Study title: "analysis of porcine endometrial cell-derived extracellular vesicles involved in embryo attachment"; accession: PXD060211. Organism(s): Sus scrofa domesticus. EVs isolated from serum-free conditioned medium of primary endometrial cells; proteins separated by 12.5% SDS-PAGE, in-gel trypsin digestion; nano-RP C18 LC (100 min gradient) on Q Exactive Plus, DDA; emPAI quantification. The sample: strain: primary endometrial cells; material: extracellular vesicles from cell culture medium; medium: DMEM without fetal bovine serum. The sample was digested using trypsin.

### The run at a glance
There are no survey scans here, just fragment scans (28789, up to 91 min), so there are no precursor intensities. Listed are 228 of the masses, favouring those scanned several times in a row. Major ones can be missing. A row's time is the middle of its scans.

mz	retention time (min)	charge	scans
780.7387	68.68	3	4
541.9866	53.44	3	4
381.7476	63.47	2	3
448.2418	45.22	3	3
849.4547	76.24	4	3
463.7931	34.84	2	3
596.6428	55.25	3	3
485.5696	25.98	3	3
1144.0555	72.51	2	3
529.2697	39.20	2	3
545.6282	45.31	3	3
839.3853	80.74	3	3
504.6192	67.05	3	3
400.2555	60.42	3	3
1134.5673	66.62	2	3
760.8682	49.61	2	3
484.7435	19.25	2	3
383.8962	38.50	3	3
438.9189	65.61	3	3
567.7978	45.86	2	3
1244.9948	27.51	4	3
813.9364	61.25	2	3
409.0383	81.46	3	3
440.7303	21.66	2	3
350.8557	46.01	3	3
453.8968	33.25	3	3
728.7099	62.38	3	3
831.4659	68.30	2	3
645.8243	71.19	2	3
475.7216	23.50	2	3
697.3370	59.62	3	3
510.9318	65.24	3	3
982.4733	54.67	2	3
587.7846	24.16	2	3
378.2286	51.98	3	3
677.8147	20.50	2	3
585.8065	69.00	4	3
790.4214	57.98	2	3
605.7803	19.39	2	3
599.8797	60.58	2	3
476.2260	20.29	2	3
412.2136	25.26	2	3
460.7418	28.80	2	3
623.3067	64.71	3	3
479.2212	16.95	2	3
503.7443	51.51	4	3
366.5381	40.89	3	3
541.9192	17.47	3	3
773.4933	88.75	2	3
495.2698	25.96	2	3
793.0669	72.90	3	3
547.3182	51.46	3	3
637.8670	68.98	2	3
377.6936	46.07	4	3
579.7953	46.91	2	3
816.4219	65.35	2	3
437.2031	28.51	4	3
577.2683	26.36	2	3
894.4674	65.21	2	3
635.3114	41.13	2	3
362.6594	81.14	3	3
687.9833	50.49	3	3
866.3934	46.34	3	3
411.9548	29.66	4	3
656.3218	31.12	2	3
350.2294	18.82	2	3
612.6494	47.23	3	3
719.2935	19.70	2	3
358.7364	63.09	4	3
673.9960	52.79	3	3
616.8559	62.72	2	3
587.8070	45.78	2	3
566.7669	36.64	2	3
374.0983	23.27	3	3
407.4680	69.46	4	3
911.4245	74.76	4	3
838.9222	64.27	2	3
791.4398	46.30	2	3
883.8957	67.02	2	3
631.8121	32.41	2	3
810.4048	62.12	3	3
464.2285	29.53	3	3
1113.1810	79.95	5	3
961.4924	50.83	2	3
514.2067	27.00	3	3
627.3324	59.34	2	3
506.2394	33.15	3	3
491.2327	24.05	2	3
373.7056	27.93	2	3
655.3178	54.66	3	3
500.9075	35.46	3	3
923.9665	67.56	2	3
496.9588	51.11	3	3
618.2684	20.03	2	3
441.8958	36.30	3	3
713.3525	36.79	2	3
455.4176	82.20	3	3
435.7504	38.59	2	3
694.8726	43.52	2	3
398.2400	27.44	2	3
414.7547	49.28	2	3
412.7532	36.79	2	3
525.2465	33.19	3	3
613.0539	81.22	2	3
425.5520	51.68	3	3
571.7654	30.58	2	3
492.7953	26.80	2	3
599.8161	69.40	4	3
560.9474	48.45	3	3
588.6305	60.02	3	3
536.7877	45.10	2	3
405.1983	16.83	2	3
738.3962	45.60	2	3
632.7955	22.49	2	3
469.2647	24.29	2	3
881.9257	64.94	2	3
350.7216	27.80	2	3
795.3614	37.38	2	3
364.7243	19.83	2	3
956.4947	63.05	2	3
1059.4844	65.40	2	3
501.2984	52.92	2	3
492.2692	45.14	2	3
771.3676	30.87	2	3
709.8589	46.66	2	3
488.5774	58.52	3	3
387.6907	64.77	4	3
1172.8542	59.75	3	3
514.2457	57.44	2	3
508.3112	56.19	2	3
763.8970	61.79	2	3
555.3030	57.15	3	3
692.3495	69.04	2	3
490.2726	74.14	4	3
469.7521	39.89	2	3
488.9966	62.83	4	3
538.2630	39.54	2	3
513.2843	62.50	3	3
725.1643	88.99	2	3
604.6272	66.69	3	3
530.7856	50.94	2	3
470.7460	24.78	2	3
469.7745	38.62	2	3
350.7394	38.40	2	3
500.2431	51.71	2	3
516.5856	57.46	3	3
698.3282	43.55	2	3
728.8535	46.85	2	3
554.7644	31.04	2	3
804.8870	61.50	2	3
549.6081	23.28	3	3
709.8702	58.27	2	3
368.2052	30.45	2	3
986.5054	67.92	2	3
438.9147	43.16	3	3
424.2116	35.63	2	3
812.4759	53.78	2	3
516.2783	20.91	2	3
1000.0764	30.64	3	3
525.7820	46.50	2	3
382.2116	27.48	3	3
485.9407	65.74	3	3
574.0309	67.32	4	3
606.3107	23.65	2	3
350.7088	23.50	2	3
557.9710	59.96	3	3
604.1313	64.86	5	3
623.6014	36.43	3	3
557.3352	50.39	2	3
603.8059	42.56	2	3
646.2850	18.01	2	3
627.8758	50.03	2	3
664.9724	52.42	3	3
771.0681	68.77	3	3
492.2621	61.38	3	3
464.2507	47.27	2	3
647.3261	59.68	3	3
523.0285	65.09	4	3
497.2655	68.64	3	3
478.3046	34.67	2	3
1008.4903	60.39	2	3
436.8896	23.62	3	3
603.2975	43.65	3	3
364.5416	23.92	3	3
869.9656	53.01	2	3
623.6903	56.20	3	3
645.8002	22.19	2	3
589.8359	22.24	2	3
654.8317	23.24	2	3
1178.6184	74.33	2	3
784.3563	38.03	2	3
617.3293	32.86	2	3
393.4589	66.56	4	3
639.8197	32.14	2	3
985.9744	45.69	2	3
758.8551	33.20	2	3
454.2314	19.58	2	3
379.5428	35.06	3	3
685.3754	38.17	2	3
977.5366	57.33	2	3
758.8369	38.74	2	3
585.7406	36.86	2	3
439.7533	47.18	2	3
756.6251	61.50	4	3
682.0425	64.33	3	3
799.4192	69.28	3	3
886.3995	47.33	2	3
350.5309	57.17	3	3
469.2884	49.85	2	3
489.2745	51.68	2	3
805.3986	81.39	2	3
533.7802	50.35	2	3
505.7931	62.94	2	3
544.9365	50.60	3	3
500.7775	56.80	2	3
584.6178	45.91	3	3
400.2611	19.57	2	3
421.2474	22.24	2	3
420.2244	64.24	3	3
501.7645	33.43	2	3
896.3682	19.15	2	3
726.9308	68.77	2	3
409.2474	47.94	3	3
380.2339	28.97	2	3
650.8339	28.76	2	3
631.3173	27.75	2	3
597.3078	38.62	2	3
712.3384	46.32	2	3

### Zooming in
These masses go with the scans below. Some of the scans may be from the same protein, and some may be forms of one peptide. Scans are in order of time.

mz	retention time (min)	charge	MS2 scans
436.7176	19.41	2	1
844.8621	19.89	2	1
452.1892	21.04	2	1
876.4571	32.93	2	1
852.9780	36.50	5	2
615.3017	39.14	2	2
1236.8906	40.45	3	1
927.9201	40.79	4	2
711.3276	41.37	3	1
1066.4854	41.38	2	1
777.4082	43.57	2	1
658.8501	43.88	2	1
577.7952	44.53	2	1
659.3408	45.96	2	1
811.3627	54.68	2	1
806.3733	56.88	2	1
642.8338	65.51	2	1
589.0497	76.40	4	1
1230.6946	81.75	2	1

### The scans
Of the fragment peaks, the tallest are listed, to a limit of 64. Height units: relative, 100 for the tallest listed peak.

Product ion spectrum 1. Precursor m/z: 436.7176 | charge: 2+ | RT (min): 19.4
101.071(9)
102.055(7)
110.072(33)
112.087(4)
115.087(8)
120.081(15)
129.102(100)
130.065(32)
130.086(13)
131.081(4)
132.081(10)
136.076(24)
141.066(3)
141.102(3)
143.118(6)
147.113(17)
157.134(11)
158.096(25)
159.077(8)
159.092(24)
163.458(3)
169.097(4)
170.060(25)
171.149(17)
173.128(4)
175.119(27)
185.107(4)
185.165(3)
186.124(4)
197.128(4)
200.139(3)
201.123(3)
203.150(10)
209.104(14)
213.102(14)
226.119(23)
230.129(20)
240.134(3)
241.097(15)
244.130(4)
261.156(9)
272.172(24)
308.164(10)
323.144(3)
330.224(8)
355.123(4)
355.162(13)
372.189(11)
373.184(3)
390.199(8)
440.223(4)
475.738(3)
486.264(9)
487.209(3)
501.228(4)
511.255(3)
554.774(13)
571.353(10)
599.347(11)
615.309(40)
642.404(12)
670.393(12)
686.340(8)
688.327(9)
Peptide call: WAPQENK, 0.99
Peak assignments:
imm. Q: 101.071
imm. E: 102.055
y1-H2O: 129.102
y1-NH3: 130.086
y1: 147.113
imm. W: 159.092
a2: 230.129
y2-NH3: 244.130
y2: 261.156
int. PQE: 355.162
y3-H2O: 372.189
y3: 390.199
y4-NH3: 501.228
y5: 615.309
y6: 686.340

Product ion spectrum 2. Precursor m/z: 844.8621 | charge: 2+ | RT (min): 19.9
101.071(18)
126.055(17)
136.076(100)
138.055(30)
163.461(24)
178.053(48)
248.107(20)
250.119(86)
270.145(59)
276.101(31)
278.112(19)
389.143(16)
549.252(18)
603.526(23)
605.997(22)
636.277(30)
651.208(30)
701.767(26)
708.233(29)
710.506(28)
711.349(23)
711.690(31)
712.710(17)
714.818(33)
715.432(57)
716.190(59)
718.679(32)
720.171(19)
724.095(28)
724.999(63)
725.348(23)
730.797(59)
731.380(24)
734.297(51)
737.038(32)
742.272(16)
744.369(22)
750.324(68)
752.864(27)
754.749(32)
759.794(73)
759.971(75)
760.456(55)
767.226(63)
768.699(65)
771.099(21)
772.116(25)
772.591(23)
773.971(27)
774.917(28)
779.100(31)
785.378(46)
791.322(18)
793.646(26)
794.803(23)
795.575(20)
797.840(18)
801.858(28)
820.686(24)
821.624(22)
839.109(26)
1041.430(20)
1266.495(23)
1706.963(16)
Peptide call: NYQQNYQNSESGEK, 0.75; else something unlisted, 0.25
Peak assignments:
imm. Q: 101.071
imm. Y: 136.076
a2: 250.119
b2: 278.112
b3-NH3: 389.143
y5: 549.252
y6: 636.277
y7: 750.324
y9: 1041.430
y11-NH3: 1266.495

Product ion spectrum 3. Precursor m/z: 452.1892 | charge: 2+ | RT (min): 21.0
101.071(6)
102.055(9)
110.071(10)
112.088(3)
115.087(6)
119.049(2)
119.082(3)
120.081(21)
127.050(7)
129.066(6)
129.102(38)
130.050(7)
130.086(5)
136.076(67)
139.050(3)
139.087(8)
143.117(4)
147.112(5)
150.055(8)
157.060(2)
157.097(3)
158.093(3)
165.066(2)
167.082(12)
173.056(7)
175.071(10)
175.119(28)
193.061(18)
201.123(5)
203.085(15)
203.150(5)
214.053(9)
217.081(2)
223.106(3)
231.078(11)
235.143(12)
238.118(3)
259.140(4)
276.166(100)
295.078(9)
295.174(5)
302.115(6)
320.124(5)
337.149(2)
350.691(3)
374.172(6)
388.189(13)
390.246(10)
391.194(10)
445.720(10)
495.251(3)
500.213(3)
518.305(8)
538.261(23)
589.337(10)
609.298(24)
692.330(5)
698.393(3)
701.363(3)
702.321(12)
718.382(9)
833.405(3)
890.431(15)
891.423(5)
Peptide call: M(ox)M(ox)AFDTR, 0.99
Peak assignments:
imm. R-NH3: 112.088
imm. F: 120.081
y1-NH3: 158.093
y1: 175.119
b2-CH4SO: 231.078
y2-NH3: 259.140
y2: 276.166
b2: 295.078
b3-CH4SO: 302.115
y3: 391.194
y4: 538.261
y5: 609.298
y6-CH4SO: 692.330

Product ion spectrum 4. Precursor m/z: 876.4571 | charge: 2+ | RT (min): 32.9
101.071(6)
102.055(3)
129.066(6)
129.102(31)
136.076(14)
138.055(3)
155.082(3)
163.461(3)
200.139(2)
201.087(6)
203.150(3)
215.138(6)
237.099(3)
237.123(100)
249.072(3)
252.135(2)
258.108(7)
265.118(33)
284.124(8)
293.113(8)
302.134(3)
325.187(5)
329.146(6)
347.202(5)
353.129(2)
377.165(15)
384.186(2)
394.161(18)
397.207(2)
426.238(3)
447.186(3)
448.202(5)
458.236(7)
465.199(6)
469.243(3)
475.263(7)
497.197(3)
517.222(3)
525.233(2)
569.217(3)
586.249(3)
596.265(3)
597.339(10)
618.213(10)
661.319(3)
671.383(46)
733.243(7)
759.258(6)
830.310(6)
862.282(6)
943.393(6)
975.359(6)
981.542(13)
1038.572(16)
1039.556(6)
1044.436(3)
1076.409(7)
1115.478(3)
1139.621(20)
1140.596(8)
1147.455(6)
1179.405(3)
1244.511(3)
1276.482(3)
Peptide call: GAEAANVTGPGGVPVKGS(fo)R, 0.25; else GAEAANVTGPGGVPVK(fo)GSR, 0.15; else something unlisted, 0.60
Peak assignments for the first candidate:
a2: 101.071
imm. E: 102.055
b2: 129.066
b3: 258.108
b4: 329.146
y4-NH3: 458.236
y4: 475.263
b6-NH3: 497.197
b7-NH3: 596.265
y6: 671.383
y10: 981.542
y11: 1038.572
y12: 1139.621

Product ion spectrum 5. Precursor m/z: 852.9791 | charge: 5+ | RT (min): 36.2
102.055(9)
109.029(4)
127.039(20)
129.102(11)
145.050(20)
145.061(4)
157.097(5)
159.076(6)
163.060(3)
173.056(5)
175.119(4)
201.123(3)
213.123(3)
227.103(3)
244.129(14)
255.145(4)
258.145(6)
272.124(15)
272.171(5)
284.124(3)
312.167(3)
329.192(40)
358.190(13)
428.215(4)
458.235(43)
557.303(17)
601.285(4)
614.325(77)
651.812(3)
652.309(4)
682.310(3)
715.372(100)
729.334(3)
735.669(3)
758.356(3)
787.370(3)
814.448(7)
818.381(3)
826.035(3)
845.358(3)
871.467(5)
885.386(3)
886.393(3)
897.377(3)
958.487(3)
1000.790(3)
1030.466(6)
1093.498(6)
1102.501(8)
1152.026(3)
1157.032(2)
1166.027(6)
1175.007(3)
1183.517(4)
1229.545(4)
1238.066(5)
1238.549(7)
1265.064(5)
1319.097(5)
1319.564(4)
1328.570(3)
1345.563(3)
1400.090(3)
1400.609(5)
Peptide call: no reliable match

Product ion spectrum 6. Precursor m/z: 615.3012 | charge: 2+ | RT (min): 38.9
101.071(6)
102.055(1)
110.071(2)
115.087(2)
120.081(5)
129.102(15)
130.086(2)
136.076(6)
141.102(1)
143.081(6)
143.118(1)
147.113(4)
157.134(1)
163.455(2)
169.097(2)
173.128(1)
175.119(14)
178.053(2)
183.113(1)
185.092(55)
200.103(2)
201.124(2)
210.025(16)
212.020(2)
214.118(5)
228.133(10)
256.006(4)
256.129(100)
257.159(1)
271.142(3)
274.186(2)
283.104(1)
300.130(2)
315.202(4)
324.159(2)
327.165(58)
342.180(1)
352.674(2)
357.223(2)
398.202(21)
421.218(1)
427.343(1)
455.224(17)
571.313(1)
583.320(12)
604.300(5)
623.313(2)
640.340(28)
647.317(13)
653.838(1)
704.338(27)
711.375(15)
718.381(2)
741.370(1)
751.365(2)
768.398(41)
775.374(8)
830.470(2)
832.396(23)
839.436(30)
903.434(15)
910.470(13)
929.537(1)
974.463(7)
Peptide call: (ac)-AAAAAGAGPEM(ox)VR, 0.99
Peak assignments:
imm. E: 102.055
int. AA-CO: 115.087
int. AA: 143.081
y1: 175.119
b2: 185.092
int. AAG: 200.103
int. AAA: 214.118
a3: 228.133
b3: 256.129
y2-NH3: 257.159
y2: 274.186
b4: 327.165
y6²⁺: 352.674
y3-CH4SO: 357.223
b5: 398.202
y3: 421.218
b6: 455.224
y5-CH4SO: 583.320
y6-CH4SO: 640.340
y5: 647.317
y6: 704.338
y7-CH4SO: 711.375
y8-CH4SO: 768.398
y7: 775.374
y8: 832.396
y9-CH4SO: 839.436
y9: 903.434
y10-CH4SO: 910.470
y10: 974.463

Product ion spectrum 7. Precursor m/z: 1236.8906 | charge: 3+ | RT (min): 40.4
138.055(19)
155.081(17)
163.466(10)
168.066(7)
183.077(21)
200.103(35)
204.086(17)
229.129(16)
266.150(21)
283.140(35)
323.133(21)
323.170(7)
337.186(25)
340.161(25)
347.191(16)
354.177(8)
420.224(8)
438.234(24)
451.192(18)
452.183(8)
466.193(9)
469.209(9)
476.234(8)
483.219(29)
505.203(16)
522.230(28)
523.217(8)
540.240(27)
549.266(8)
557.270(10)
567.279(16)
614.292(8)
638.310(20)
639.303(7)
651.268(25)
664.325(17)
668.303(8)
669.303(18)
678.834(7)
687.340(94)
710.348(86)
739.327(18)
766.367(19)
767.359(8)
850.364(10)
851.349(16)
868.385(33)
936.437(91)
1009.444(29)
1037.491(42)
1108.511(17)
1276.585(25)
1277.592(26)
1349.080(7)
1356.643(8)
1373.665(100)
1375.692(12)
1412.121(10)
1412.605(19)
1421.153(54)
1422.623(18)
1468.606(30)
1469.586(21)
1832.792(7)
Peptide call: AQEGPGQAEPPAATEAQGADSENEPPAATPEPHEAEK, 0.90
Peak assignments:
int. GP: 155.081
b2-NH3: 183.077
b2: 200.103
int. PPA: 266.150
int. PGQ: 283.140
int. PPAA: 337.186
int. GPGQ: 340.161
y3: 347.191
int. PGQA: 354.177
int. PPAAT: 438.234
b5-NH3: 466.193
y4: 476.234
b5: 483.219
b6-H2O: 522.230
b6-NH3: 523.217
b6: 540.240
int. PPAATE: 567.279
b7-NH3: 651.268
b7: 668.303
y13-NH3²⁺: 678.834
y13²⁺: 687.340
y6: 710.348
b8: 739.327
b9-H2O: 850.364
b9-NH3: 851.349
b9: 868.385
y8: 936.437
y9: 1037.491
y10: 1108.511
y13-NH3: 1356.643
y13: 1373.665
y28-H2O²⁺: 1412.121
y28-NH3²⁺: 1412.605
y28²⁺: 1421.153

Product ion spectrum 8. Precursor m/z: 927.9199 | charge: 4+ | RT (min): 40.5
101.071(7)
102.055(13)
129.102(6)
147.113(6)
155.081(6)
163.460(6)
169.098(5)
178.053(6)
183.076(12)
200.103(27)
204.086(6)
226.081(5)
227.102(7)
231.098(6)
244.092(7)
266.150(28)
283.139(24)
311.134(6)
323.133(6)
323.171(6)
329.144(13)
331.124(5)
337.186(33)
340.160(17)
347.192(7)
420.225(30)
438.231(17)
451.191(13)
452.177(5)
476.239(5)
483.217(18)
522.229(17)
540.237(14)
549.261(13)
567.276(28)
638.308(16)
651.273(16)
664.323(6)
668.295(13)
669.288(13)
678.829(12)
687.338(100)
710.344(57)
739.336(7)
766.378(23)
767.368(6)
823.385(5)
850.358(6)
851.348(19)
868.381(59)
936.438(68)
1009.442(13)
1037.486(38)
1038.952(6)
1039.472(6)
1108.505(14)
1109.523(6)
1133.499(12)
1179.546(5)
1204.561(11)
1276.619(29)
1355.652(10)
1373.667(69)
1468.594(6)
Same neutral mass as scan 7, at another charge and at about the same time. Recurring here: scan 7's b9, y3, y4, y6, y8, y9, y13 and y13²⁺.
Peptide call: AQEGPGQAEPPAATEAQGADSENEPPAATPEPHEAEK, 0.99
Peak assignments:
imm. Q: 101.071
imm. E: 102.055
y1-H2O: 129.102
y1: 147.113
int. GP: 155.081
int. PA: 169.098
b2-NH3: 183.076
b2: 200.103
int. EN-H2O: 226.081
int. EP: 227.102
int. TE: 231.098
int. EN: 244.092
int. PPA: 266.150
int. PGQ: 283.139
b3-H2O: 311.134
b3: 329.144
int. SEN: 331.124
int. PPAA: 337.186
int. GPGQ: 340.160
y3: 347.192
int. PPAAT: 438.231
y4: 476.239
b5: 483.217
b6-H2O: 522.229
b6: 540.237
int. PPAATE: 567.276
b7-NH3: 651.273
b7: 668.295
y13-NH3²⁺: 678.829
y13²⁺: 687.338
y6: 710.344
b8: 739.336
b9-H2O: 850.358
b9-NH3: 851.348
b9: 868.381
y8: 936.438
y9: 1037.486
y33³⁺: 1108.505
y11: 1179.546
b13: 1204.561
y12: 1276.619
y13-H2O: 1355.652
y13: 1373.667

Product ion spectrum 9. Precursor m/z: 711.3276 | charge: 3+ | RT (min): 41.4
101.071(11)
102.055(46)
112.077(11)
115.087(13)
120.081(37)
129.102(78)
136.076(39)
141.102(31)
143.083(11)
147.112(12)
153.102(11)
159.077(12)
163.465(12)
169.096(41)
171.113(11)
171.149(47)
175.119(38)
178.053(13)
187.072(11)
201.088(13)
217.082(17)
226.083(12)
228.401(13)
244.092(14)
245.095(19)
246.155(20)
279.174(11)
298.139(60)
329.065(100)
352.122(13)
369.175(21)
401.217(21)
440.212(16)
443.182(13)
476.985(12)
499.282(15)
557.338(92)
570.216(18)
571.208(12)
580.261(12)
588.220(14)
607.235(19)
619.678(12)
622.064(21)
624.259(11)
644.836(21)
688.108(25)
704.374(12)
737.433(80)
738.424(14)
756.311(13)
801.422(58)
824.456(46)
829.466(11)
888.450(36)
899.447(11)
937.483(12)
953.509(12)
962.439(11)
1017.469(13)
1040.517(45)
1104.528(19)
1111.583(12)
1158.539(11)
Peptide call: ENSGEAPAEAASESPM(ox)PTLAR at M+1, 0.99
Peak assignments:
a1: 102.055
y1: 175.119
b2-H2O: 226.083
b2: 244.092
y2: 246.155
y5²⁺: 279.174
int. EAP: 298.139
int. EAPA: 369.175
y7²⁺: 401.217
int. PAEAA: 440.212
y5: 557.338
b6-H2O: 570.216
b6-NH3: 571.208
b6: 588.220
y6: 704.374
b8: 756.311
y7: 801.422
y8-CH4SO: 824.456
y8: 888.450
y10: 1104.528
y11-NH3: 1158.539

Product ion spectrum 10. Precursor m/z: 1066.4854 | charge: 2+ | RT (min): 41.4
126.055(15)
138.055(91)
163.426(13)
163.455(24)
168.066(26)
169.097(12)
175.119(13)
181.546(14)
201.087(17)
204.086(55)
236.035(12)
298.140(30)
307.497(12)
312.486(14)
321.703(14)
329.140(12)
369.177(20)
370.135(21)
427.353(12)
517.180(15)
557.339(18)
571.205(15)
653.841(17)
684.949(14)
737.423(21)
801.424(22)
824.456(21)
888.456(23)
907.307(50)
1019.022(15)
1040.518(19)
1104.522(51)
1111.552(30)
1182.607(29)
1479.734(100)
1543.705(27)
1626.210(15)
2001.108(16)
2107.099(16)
Peptide call: ENSGEAPAEAASESPM(ox)PTLAR at M+1, 0.85; else something unlisted, 0.15
Peak assignments:
y1: 175.119
b4-H2O: 370.135
b5: 517.180
y5: 557.339
b6-NH3: 571.205
y7-CH4SO: 737.423
y7: 801.424
y8-CH4SO: 824.456
y8: 888.456
y10: 1104.522
y12-CH4SO: 1182.607
y15-CH4SO: 1479.734
y15: 1543.705

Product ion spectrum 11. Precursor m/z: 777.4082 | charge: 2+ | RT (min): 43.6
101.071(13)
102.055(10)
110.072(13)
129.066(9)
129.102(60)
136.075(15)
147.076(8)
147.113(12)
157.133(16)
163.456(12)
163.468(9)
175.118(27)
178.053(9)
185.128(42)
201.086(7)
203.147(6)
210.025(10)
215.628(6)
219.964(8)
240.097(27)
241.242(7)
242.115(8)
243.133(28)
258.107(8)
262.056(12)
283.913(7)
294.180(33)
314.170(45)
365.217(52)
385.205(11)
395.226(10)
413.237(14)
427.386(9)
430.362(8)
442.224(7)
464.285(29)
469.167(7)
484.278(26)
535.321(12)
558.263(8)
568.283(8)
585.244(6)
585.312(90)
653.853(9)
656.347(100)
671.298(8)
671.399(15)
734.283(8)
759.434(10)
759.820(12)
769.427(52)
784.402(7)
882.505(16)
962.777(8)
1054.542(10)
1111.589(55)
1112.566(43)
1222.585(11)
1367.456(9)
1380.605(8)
Peptide call: LAEQGGDLIAPAGGQR at M+1, 0.99
Peak assignments:
imm. Q: 101.071
imm. E: 102.055
int. AG: 129.066
a2: 157.133
y1: 175.118
b2: 185.128
int. AE: 201.086
int. EQ-H2O: 240.097
int. EQ: 258.107
b3: 314.170
int. DLIA: 413.237
b4: 442.224
y6-NH3: 568.283
y6: 585.312
y7: 656.347
b7: 671.298
y8: 769.427
y9: 882.505
y12: 1111.589

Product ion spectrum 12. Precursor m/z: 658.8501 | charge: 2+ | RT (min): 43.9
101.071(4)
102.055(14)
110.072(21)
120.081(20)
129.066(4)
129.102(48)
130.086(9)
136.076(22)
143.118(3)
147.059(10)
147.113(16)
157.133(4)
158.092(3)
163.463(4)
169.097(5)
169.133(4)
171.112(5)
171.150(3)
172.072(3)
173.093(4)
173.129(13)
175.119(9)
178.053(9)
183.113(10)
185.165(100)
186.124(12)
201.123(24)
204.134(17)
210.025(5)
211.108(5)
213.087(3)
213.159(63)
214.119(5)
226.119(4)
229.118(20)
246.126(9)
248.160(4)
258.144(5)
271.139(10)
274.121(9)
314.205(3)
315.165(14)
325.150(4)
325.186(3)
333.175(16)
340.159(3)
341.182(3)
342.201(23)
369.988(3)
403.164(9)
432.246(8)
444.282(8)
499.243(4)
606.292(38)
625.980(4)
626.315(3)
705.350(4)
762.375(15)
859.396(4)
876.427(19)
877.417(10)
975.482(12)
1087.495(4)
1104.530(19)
Peptide call: IVEVNGVC[+71.0371]VEGK, 0.90
Peak assignments:
imm. E: 102.055
y1-H2O: 129.102
y1-NH3: 130.086
y1: 147.113
int. NG: 172.072
a2: 185.165
y2-H2O: 186.124
int. VE-CO: 201.123
y2: 204.134
int. VE-H2O: 211.108
b2: 213.159
int. VN: 214.119
int. VE: 229.118
int. VC[+71.0371]-CO: 246.126
int. VNG: 271.139
int. VC[+71.0371]: 274.121
a3: 314.205
y3-H2O: 315.165
y3: 333.175
b3: 342.201
int. C[+71.0371]VE: 403.164
y4: 432.246
y5: 606.292
y6: 705.350
y7: 762.375
y8-NH3: 859.396
y8: 876.427
y9: 975.482
y10-NH3: 1087.495
y10: 1104.530

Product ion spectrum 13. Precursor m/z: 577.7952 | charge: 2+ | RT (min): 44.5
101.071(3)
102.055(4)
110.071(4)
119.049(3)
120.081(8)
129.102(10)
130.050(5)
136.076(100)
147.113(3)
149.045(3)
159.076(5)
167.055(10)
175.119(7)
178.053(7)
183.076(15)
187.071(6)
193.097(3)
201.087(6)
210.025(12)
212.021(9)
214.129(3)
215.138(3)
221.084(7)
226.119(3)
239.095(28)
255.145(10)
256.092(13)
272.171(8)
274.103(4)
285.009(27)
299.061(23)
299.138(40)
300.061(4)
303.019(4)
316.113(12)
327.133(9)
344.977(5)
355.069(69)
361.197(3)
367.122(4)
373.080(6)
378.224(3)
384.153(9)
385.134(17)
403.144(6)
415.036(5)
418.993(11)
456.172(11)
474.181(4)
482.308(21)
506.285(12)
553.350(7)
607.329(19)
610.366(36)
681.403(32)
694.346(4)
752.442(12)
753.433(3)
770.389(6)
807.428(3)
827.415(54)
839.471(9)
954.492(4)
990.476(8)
Peptide call: (ac)-SADSAAGAPLPR, 0.99
Peak assignments:
a1: 102.055
b1: 130.050
y1: 175.119
b2-H2O: 183.076
b2: 201.087
int. GAP: 226.119
y2-NH3: 255.145
int. ADS-H2O: 256.092
y2: 272.171
int. ADS: 274.103
b3: 316.113
b4-H2O: 385.134
b4: 403.144
b5-H2O: 456.172
b5: 474.181
y4: 482.308
y5: 553.350
y6: 610.366
y7: 681.403
y8: 752.442
y9: 839.471
y10: 954.492

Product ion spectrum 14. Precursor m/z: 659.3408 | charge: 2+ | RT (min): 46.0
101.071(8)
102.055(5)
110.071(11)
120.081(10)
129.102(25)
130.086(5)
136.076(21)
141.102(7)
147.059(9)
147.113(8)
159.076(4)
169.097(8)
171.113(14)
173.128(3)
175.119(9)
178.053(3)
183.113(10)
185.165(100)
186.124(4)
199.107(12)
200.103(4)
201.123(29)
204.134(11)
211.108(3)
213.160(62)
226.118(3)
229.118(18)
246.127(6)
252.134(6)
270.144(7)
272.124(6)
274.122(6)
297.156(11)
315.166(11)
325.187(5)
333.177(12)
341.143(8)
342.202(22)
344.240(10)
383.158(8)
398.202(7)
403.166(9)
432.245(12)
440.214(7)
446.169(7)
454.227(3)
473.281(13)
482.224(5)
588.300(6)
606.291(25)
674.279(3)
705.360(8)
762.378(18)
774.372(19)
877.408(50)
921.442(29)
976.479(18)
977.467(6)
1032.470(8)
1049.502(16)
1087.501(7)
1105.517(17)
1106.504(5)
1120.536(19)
Against scan 12, this peptide measures about 0.98 Da heavier. Recurring here: scan 12's b3, y1, y2, y3, y4, y5, y6 and y7. Shifted by that mass: that scan's y8 to 877.408, y9 to 976.479, y10 to 1105.517.
Peptide call: IVEVN[+0.9840]GVC[+71.0371]VEGK, 0.90
Peak assignments:
imm. E: 102.055
y1-H2O: 129.102
y1-NH3: 130.086
y1: 147.113
a2: 185.165
y2-H2O: 186.124
int. VE-CO: 201.123
y2: 204.134
int. VE-H2O: 211.108
b2: 213.160
int. VE: 229.118
int. VC[+71.0371]-CO: 246.127
int. VN[+0.9840]G: 272.124
int. VC[+71.0371]: 274.122
y3-H2O: 315.166
y3: 333.177
b3: 342.202
int. C[+71.0371]VE: 403.166
y4: 432.245
int. N[+0.9840]GVC[+71.0371]: 446.169
y5: 606.291
y6: 705.360
y7: 762.378
y8: 877.408
y9: 976.479
y10-H2O: 1087.501
y10: 1105.517

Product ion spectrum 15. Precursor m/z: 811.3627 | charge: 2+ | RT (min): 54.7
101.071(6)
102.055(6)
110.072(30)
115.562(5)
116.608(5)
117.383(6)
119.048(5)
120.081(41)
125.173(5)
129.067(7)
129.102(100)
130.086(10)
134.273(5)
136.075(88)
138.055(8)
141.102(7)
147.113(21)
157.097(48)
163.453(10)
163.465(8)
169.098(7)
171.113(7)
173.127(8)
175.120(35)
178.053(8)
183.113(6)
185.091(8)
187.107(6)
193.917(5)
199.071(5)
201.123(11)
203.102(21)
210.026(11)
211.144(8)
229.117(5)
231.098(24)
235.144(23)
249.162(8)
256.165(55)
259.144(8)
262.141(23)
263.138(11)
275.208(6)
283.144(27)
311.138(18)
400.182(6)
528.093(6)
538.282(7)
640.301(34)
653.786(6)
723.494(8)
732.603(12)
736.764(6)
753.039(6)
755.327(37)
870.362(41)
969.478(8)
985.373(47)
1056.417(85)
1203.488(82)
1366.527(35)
Peptide call: GVVYFADDDNTYSR, 0.99
Peak assignments:
imm. F: 120.081
a2: 129.102
imm. Y: 136.075
b2: 157.097
y1: 175.120
int. VY-CO: 235.144
b3: 256.165
int. VY: 263.138
int. YF-CO: 283.144
int. YF: 311.138
y5: 640.301
y6: 755.327
y7: 870.362
y8: 985.373
y9: 1056.417
y10: 1203.488

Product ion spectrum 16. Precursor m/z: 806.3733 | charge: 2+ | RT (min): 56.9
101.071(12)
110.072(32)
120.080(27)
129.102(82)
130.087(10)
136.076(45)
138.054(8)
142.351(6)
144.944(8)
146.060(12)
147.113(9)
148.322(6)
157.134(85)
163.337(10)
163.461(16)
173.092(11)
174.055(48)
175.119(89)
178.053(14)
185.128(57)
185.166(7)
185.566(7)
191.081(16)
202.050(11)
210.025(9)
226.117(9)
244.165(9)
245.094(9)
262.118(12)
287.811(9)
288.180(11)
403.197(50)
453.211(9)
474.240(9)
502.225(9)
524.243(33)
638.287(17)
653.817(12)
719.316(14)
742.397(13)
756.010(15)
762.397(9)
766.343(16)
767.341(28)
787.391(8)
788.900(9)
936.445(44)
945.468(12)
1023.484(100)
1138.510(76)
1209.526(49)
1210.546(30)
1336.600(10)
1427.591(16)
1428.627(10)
Peptide call: ALW(diox)ADSGIQNAYDR, 0.90
Peak assignments:
imm. Q: 101.071
imm. Y: 136.076
a2: 157.134
y1: 175.119
b2: 185.128
b3: 403.197
y3: 453.211
b4: 474.240
y4: 524.243
y5: 638.287
y6: 766.343
y8: 936.445
y9: 1023.484
y10: 1138.510
y11: 1209.526
y12: 1427.591

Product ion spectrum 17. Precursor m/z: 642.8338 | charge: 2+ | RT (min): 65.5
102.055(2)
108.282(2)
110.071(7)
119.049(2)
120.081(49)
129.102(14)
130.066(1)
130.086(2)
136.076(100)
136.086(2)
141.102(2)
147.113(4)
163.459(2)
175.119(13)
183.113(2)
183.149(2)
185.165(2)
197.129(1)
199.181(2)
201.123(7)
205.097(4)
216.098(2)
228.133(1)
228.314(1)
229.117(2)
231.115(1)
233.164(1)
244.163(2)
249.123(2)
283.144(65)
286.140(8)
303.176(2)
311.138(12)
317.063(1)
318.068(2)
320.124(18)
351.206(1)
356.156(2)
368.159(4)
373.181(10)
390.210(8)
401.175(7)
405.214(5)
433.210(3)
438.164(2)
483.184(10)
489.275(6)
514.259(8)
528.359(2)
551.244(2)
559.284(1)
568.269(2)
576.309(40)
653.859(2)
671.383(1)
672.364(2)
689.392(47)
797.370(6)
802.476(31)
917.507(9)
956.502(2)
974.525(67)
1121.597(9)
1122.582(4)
Peptide call: YFGDIISVSQR, 0.99
Peak assignments:
imm. F: 120.081
imm. Y: 136.076
y1: 175.119
int. IS-H2O: 183.113
int. IS: 201.123
int. FG: 205.097
int. SQ: 216.098
int. DI: 229.117
a2: 283.144
int. GDI: 286.140
y2: 303.176
b2: 311.138
int. FGD: 320.124
b3: 368.159
y3-NH3: 373.181
y3: 390.210
int. FGDI: 433.210
b4: 483.184
y4: 489.275
y5-NH3: 559.284
y5: 576.309
y6-H2O: 671.383
y6-NH3: 672.364
y6: 689.392
y7: 802.476
y8: 917.507
y9-H2O: 956.502
y9: 974.525
y10: 1121.597

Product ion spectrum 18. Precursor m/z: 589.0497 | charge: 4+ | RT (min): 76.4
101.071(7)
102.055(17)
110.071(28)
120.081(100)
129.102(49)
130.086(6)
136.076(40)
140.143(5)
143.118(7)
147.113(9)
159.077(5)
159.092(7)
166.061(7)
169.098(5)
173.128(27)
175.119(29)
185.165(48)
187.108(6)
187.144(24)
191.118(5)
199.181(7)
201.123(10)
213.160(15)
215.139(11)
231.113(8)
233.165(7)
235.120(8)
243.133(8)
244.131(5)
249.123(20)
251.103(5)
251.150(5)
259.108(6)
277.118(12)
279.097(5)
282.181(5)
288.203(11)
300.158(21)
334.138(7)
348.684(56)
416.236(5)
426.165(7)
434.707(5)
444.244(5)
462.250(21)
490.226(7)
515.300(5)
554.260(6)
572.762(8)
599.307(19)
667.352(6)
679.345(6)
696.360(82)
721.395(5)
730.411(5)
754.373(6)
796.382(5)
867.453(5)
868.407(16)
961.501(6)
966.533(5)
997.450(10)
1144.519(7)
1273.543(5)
Peptide call: IVSIKDYFLEFEGDPHC[+71.0371]LR at M+1, 0.90
Peak assignments:
imm. E: 102.055
imm. H: 110.071
imm. F: 120.081
imm. Y: 136.076
int. VS-H2O: 169.098
int. SI-CO: 173.128
y1: 175.119
a2: 185.165
int. VS: 187.108
int. SI: 201.123
b2: 213.160
int. LE-CO: 215.139
int. PH: 235.120
int. LE: 243.133
int. KD: 244.131
int. EF-CO: 249.123
int. DY-CO: 251.103
int. EF-H2O: 259.108
int. EF: 277.118
int. DY: 279.097
b3-H2O: 282.181
y2: 288.203
y4²⁺: 300.158
int. FEG: 334.138
y5²⁺: 348.684
int. DYF: 426.165
y7²⁺: 434.707
int. SIKD: 444.244
y3: 462.250
y8-H2O²⁺: 490.226
int. KDYF: 554.260
y9²⁺: 572.762
y4: 599.307
y5: 696.360
y7: 868.407
b8: 966.533
y8: 997.450
y9: 1144.519

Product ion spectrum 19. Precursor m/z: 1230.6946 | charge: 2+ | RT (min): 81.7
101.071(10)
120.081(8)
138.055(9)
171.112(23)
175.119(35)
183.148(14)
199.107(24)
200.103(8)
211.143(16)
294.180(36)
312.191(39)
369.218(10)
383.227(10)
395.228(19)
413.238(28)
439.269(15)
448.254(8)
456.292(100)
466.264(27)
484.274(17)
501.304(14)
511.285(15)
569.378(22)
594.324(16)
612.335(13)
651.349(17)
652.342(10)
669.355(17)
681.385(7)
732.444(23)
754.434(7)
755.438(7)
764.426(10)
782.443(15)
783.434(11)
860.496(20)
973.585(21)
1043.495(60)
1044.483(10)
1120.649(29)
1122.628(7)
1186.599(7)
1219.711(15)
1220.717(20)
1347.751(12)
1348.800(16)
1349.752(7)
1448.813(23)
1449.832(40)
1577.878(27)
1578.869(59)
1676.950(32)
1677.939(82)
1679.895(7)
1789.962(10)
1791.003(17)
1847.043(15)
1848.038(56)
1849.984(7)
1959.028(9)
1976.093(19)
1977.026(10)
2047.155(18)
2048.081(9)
Peptide call: TPLTAQGIVETQ(deam)VFLQYLPAIR at M+1, 0.85; else TPLTAQGIVETQVFLQYLPAIR at M+2, 0.05
Peak assignments for the first candidate:
imm. Q: 101.071
imm. F: 120.081
a2: 171.112
y1: 175.119
int. PL-CO: 183.148
b2: 199.107
int. AQ: 200.103
int. PL: 211.143
b3-H2O: 294.180
b3: 312.191
int. PLTA: 383.227
b4-H2O: 395.228
b4: 413.238
y4-NH3: 439.269
y4: 456.292
b5-H2O: 466.264
b5: 484.274
int. PLTAQ: 511.285
y5: 569.378
b6-H2O: 594.324
b6: 612.335
b7-H2O: 651.349
b7: 669.355
y6: 732.444
b8-H2O: 764.426
b8: 782.443
y7: 860.496
y8: 973.585
y9: 1120.649
y20-NH3²⁺: 1122.628
y10: 1219.711
y10+i: 1220.717
y12: 1449.832
y13: 1578.869
y14: 1677.939
y15: 1791.003
y16: 1848.038
y17-NH3: 1959.028
y17: 1976.093
y18: 2047.155

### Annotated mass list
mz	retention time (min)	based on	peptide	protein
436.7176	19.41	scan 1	WAPQENK	Actin-related protein 2/3 complex subunit (A0A480QSK6)
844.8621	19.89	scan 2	NYQQNYQNSESGEK (uncertain)	YBX1, if the peptide is right
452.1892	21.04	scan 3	M(ox)M(ox)AFDTR	GNA13
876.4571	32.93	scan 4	GAEAANVTGPGGVPVKGS(fo)R (only a guess)	a variant or close relative of YBX1, if the peptide is right
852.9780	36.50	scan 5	not assigned	-
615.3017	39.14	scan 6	(ac)-AAAAAGAGPEM(ox)VR	Mitogen-activated protein kinase (A0A4X1V284)
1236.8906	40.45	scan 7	AQEGPGQAEPPAATEAQGADSENEPPAATPEPHEAEK	Na(+)/H(+) exchange regulatory cofactor NHE-RF1 (A0A480M1R3)
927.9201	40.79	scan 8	AQEGPGQAEPPAATEAQGADSENEPPAATPEPHEAEK	Na(+)/H(+) exchange regulatory cofactor NHE-RF1 (A0A480M1R3)
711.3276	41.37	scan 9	ENSGEAPAEAASESPM(ox)PTLAR at M+1	Na(+)/H(+) exchange regulatory cofactor NHE-RF1 (A0A480M1R3)
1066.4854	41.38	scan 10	ENSGEAPAEAASESPM(ox)PTLAR at M+1	Na(+)/H(+) exchange regulatory cofactor NHE-RF1 (A0A480M1R3)
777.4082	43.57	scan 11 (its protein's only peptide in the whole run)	LAEQGGDLIAPAGGQR at M+1	ARFIP1 (rests on one peptide)
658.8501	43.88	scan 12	IVEVNGVC[+71.0371]VEGK	Na(+)/H(+) exchange regulatory cofactor NHE-RF1 (A0A480M1R3)
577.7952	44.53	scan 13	(ac)-SADSAAGAPLPR	Na(+)/H(+) exchange regulatory cofactor NHE-RF1 (A0A480M1R3)
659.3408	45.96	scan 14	IVEVN[+0.9840]GVC[+71.0371]VEGK	Na(+)/H(+) exchange regulatory cofactor NHE-RF1 (A0A480M1R3)
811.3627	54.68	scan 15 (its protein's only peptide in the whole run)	GVVYFADDDNTYSR	B3GAT3 (rests on one peptide)
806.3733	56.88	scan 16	ALW(diox)ADSGIQNAYDR	GNA13
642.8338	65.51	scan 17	YFGDIISVSQR	ISOC1
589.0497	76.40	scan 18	IVSIKDYFLEFEGDPHC[+71.0371]LR at M+1	GNA13
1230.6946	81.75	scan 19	TPLTAQGIVETQ(deam)VFLQYLPAIR at M+1	GNA13

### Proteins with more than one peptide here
- Scans 3, 16, 18 and 19: 4 peptides of G protein subunit alpha 13 (GNA13, A0A8D1KZL0). These scans cover residues 122-164 and 302-320 of its 377 residues.
- Scans 7, 8, 9, 10, 12, 13 and 14: 4 peptides of Na(+)/H(+) exchange regulatory cofactor NHE-RF1 (A0A480M1R3). These scans cover residues 72-83, 183-219, 276-287 and 344-364 of its 425 residues.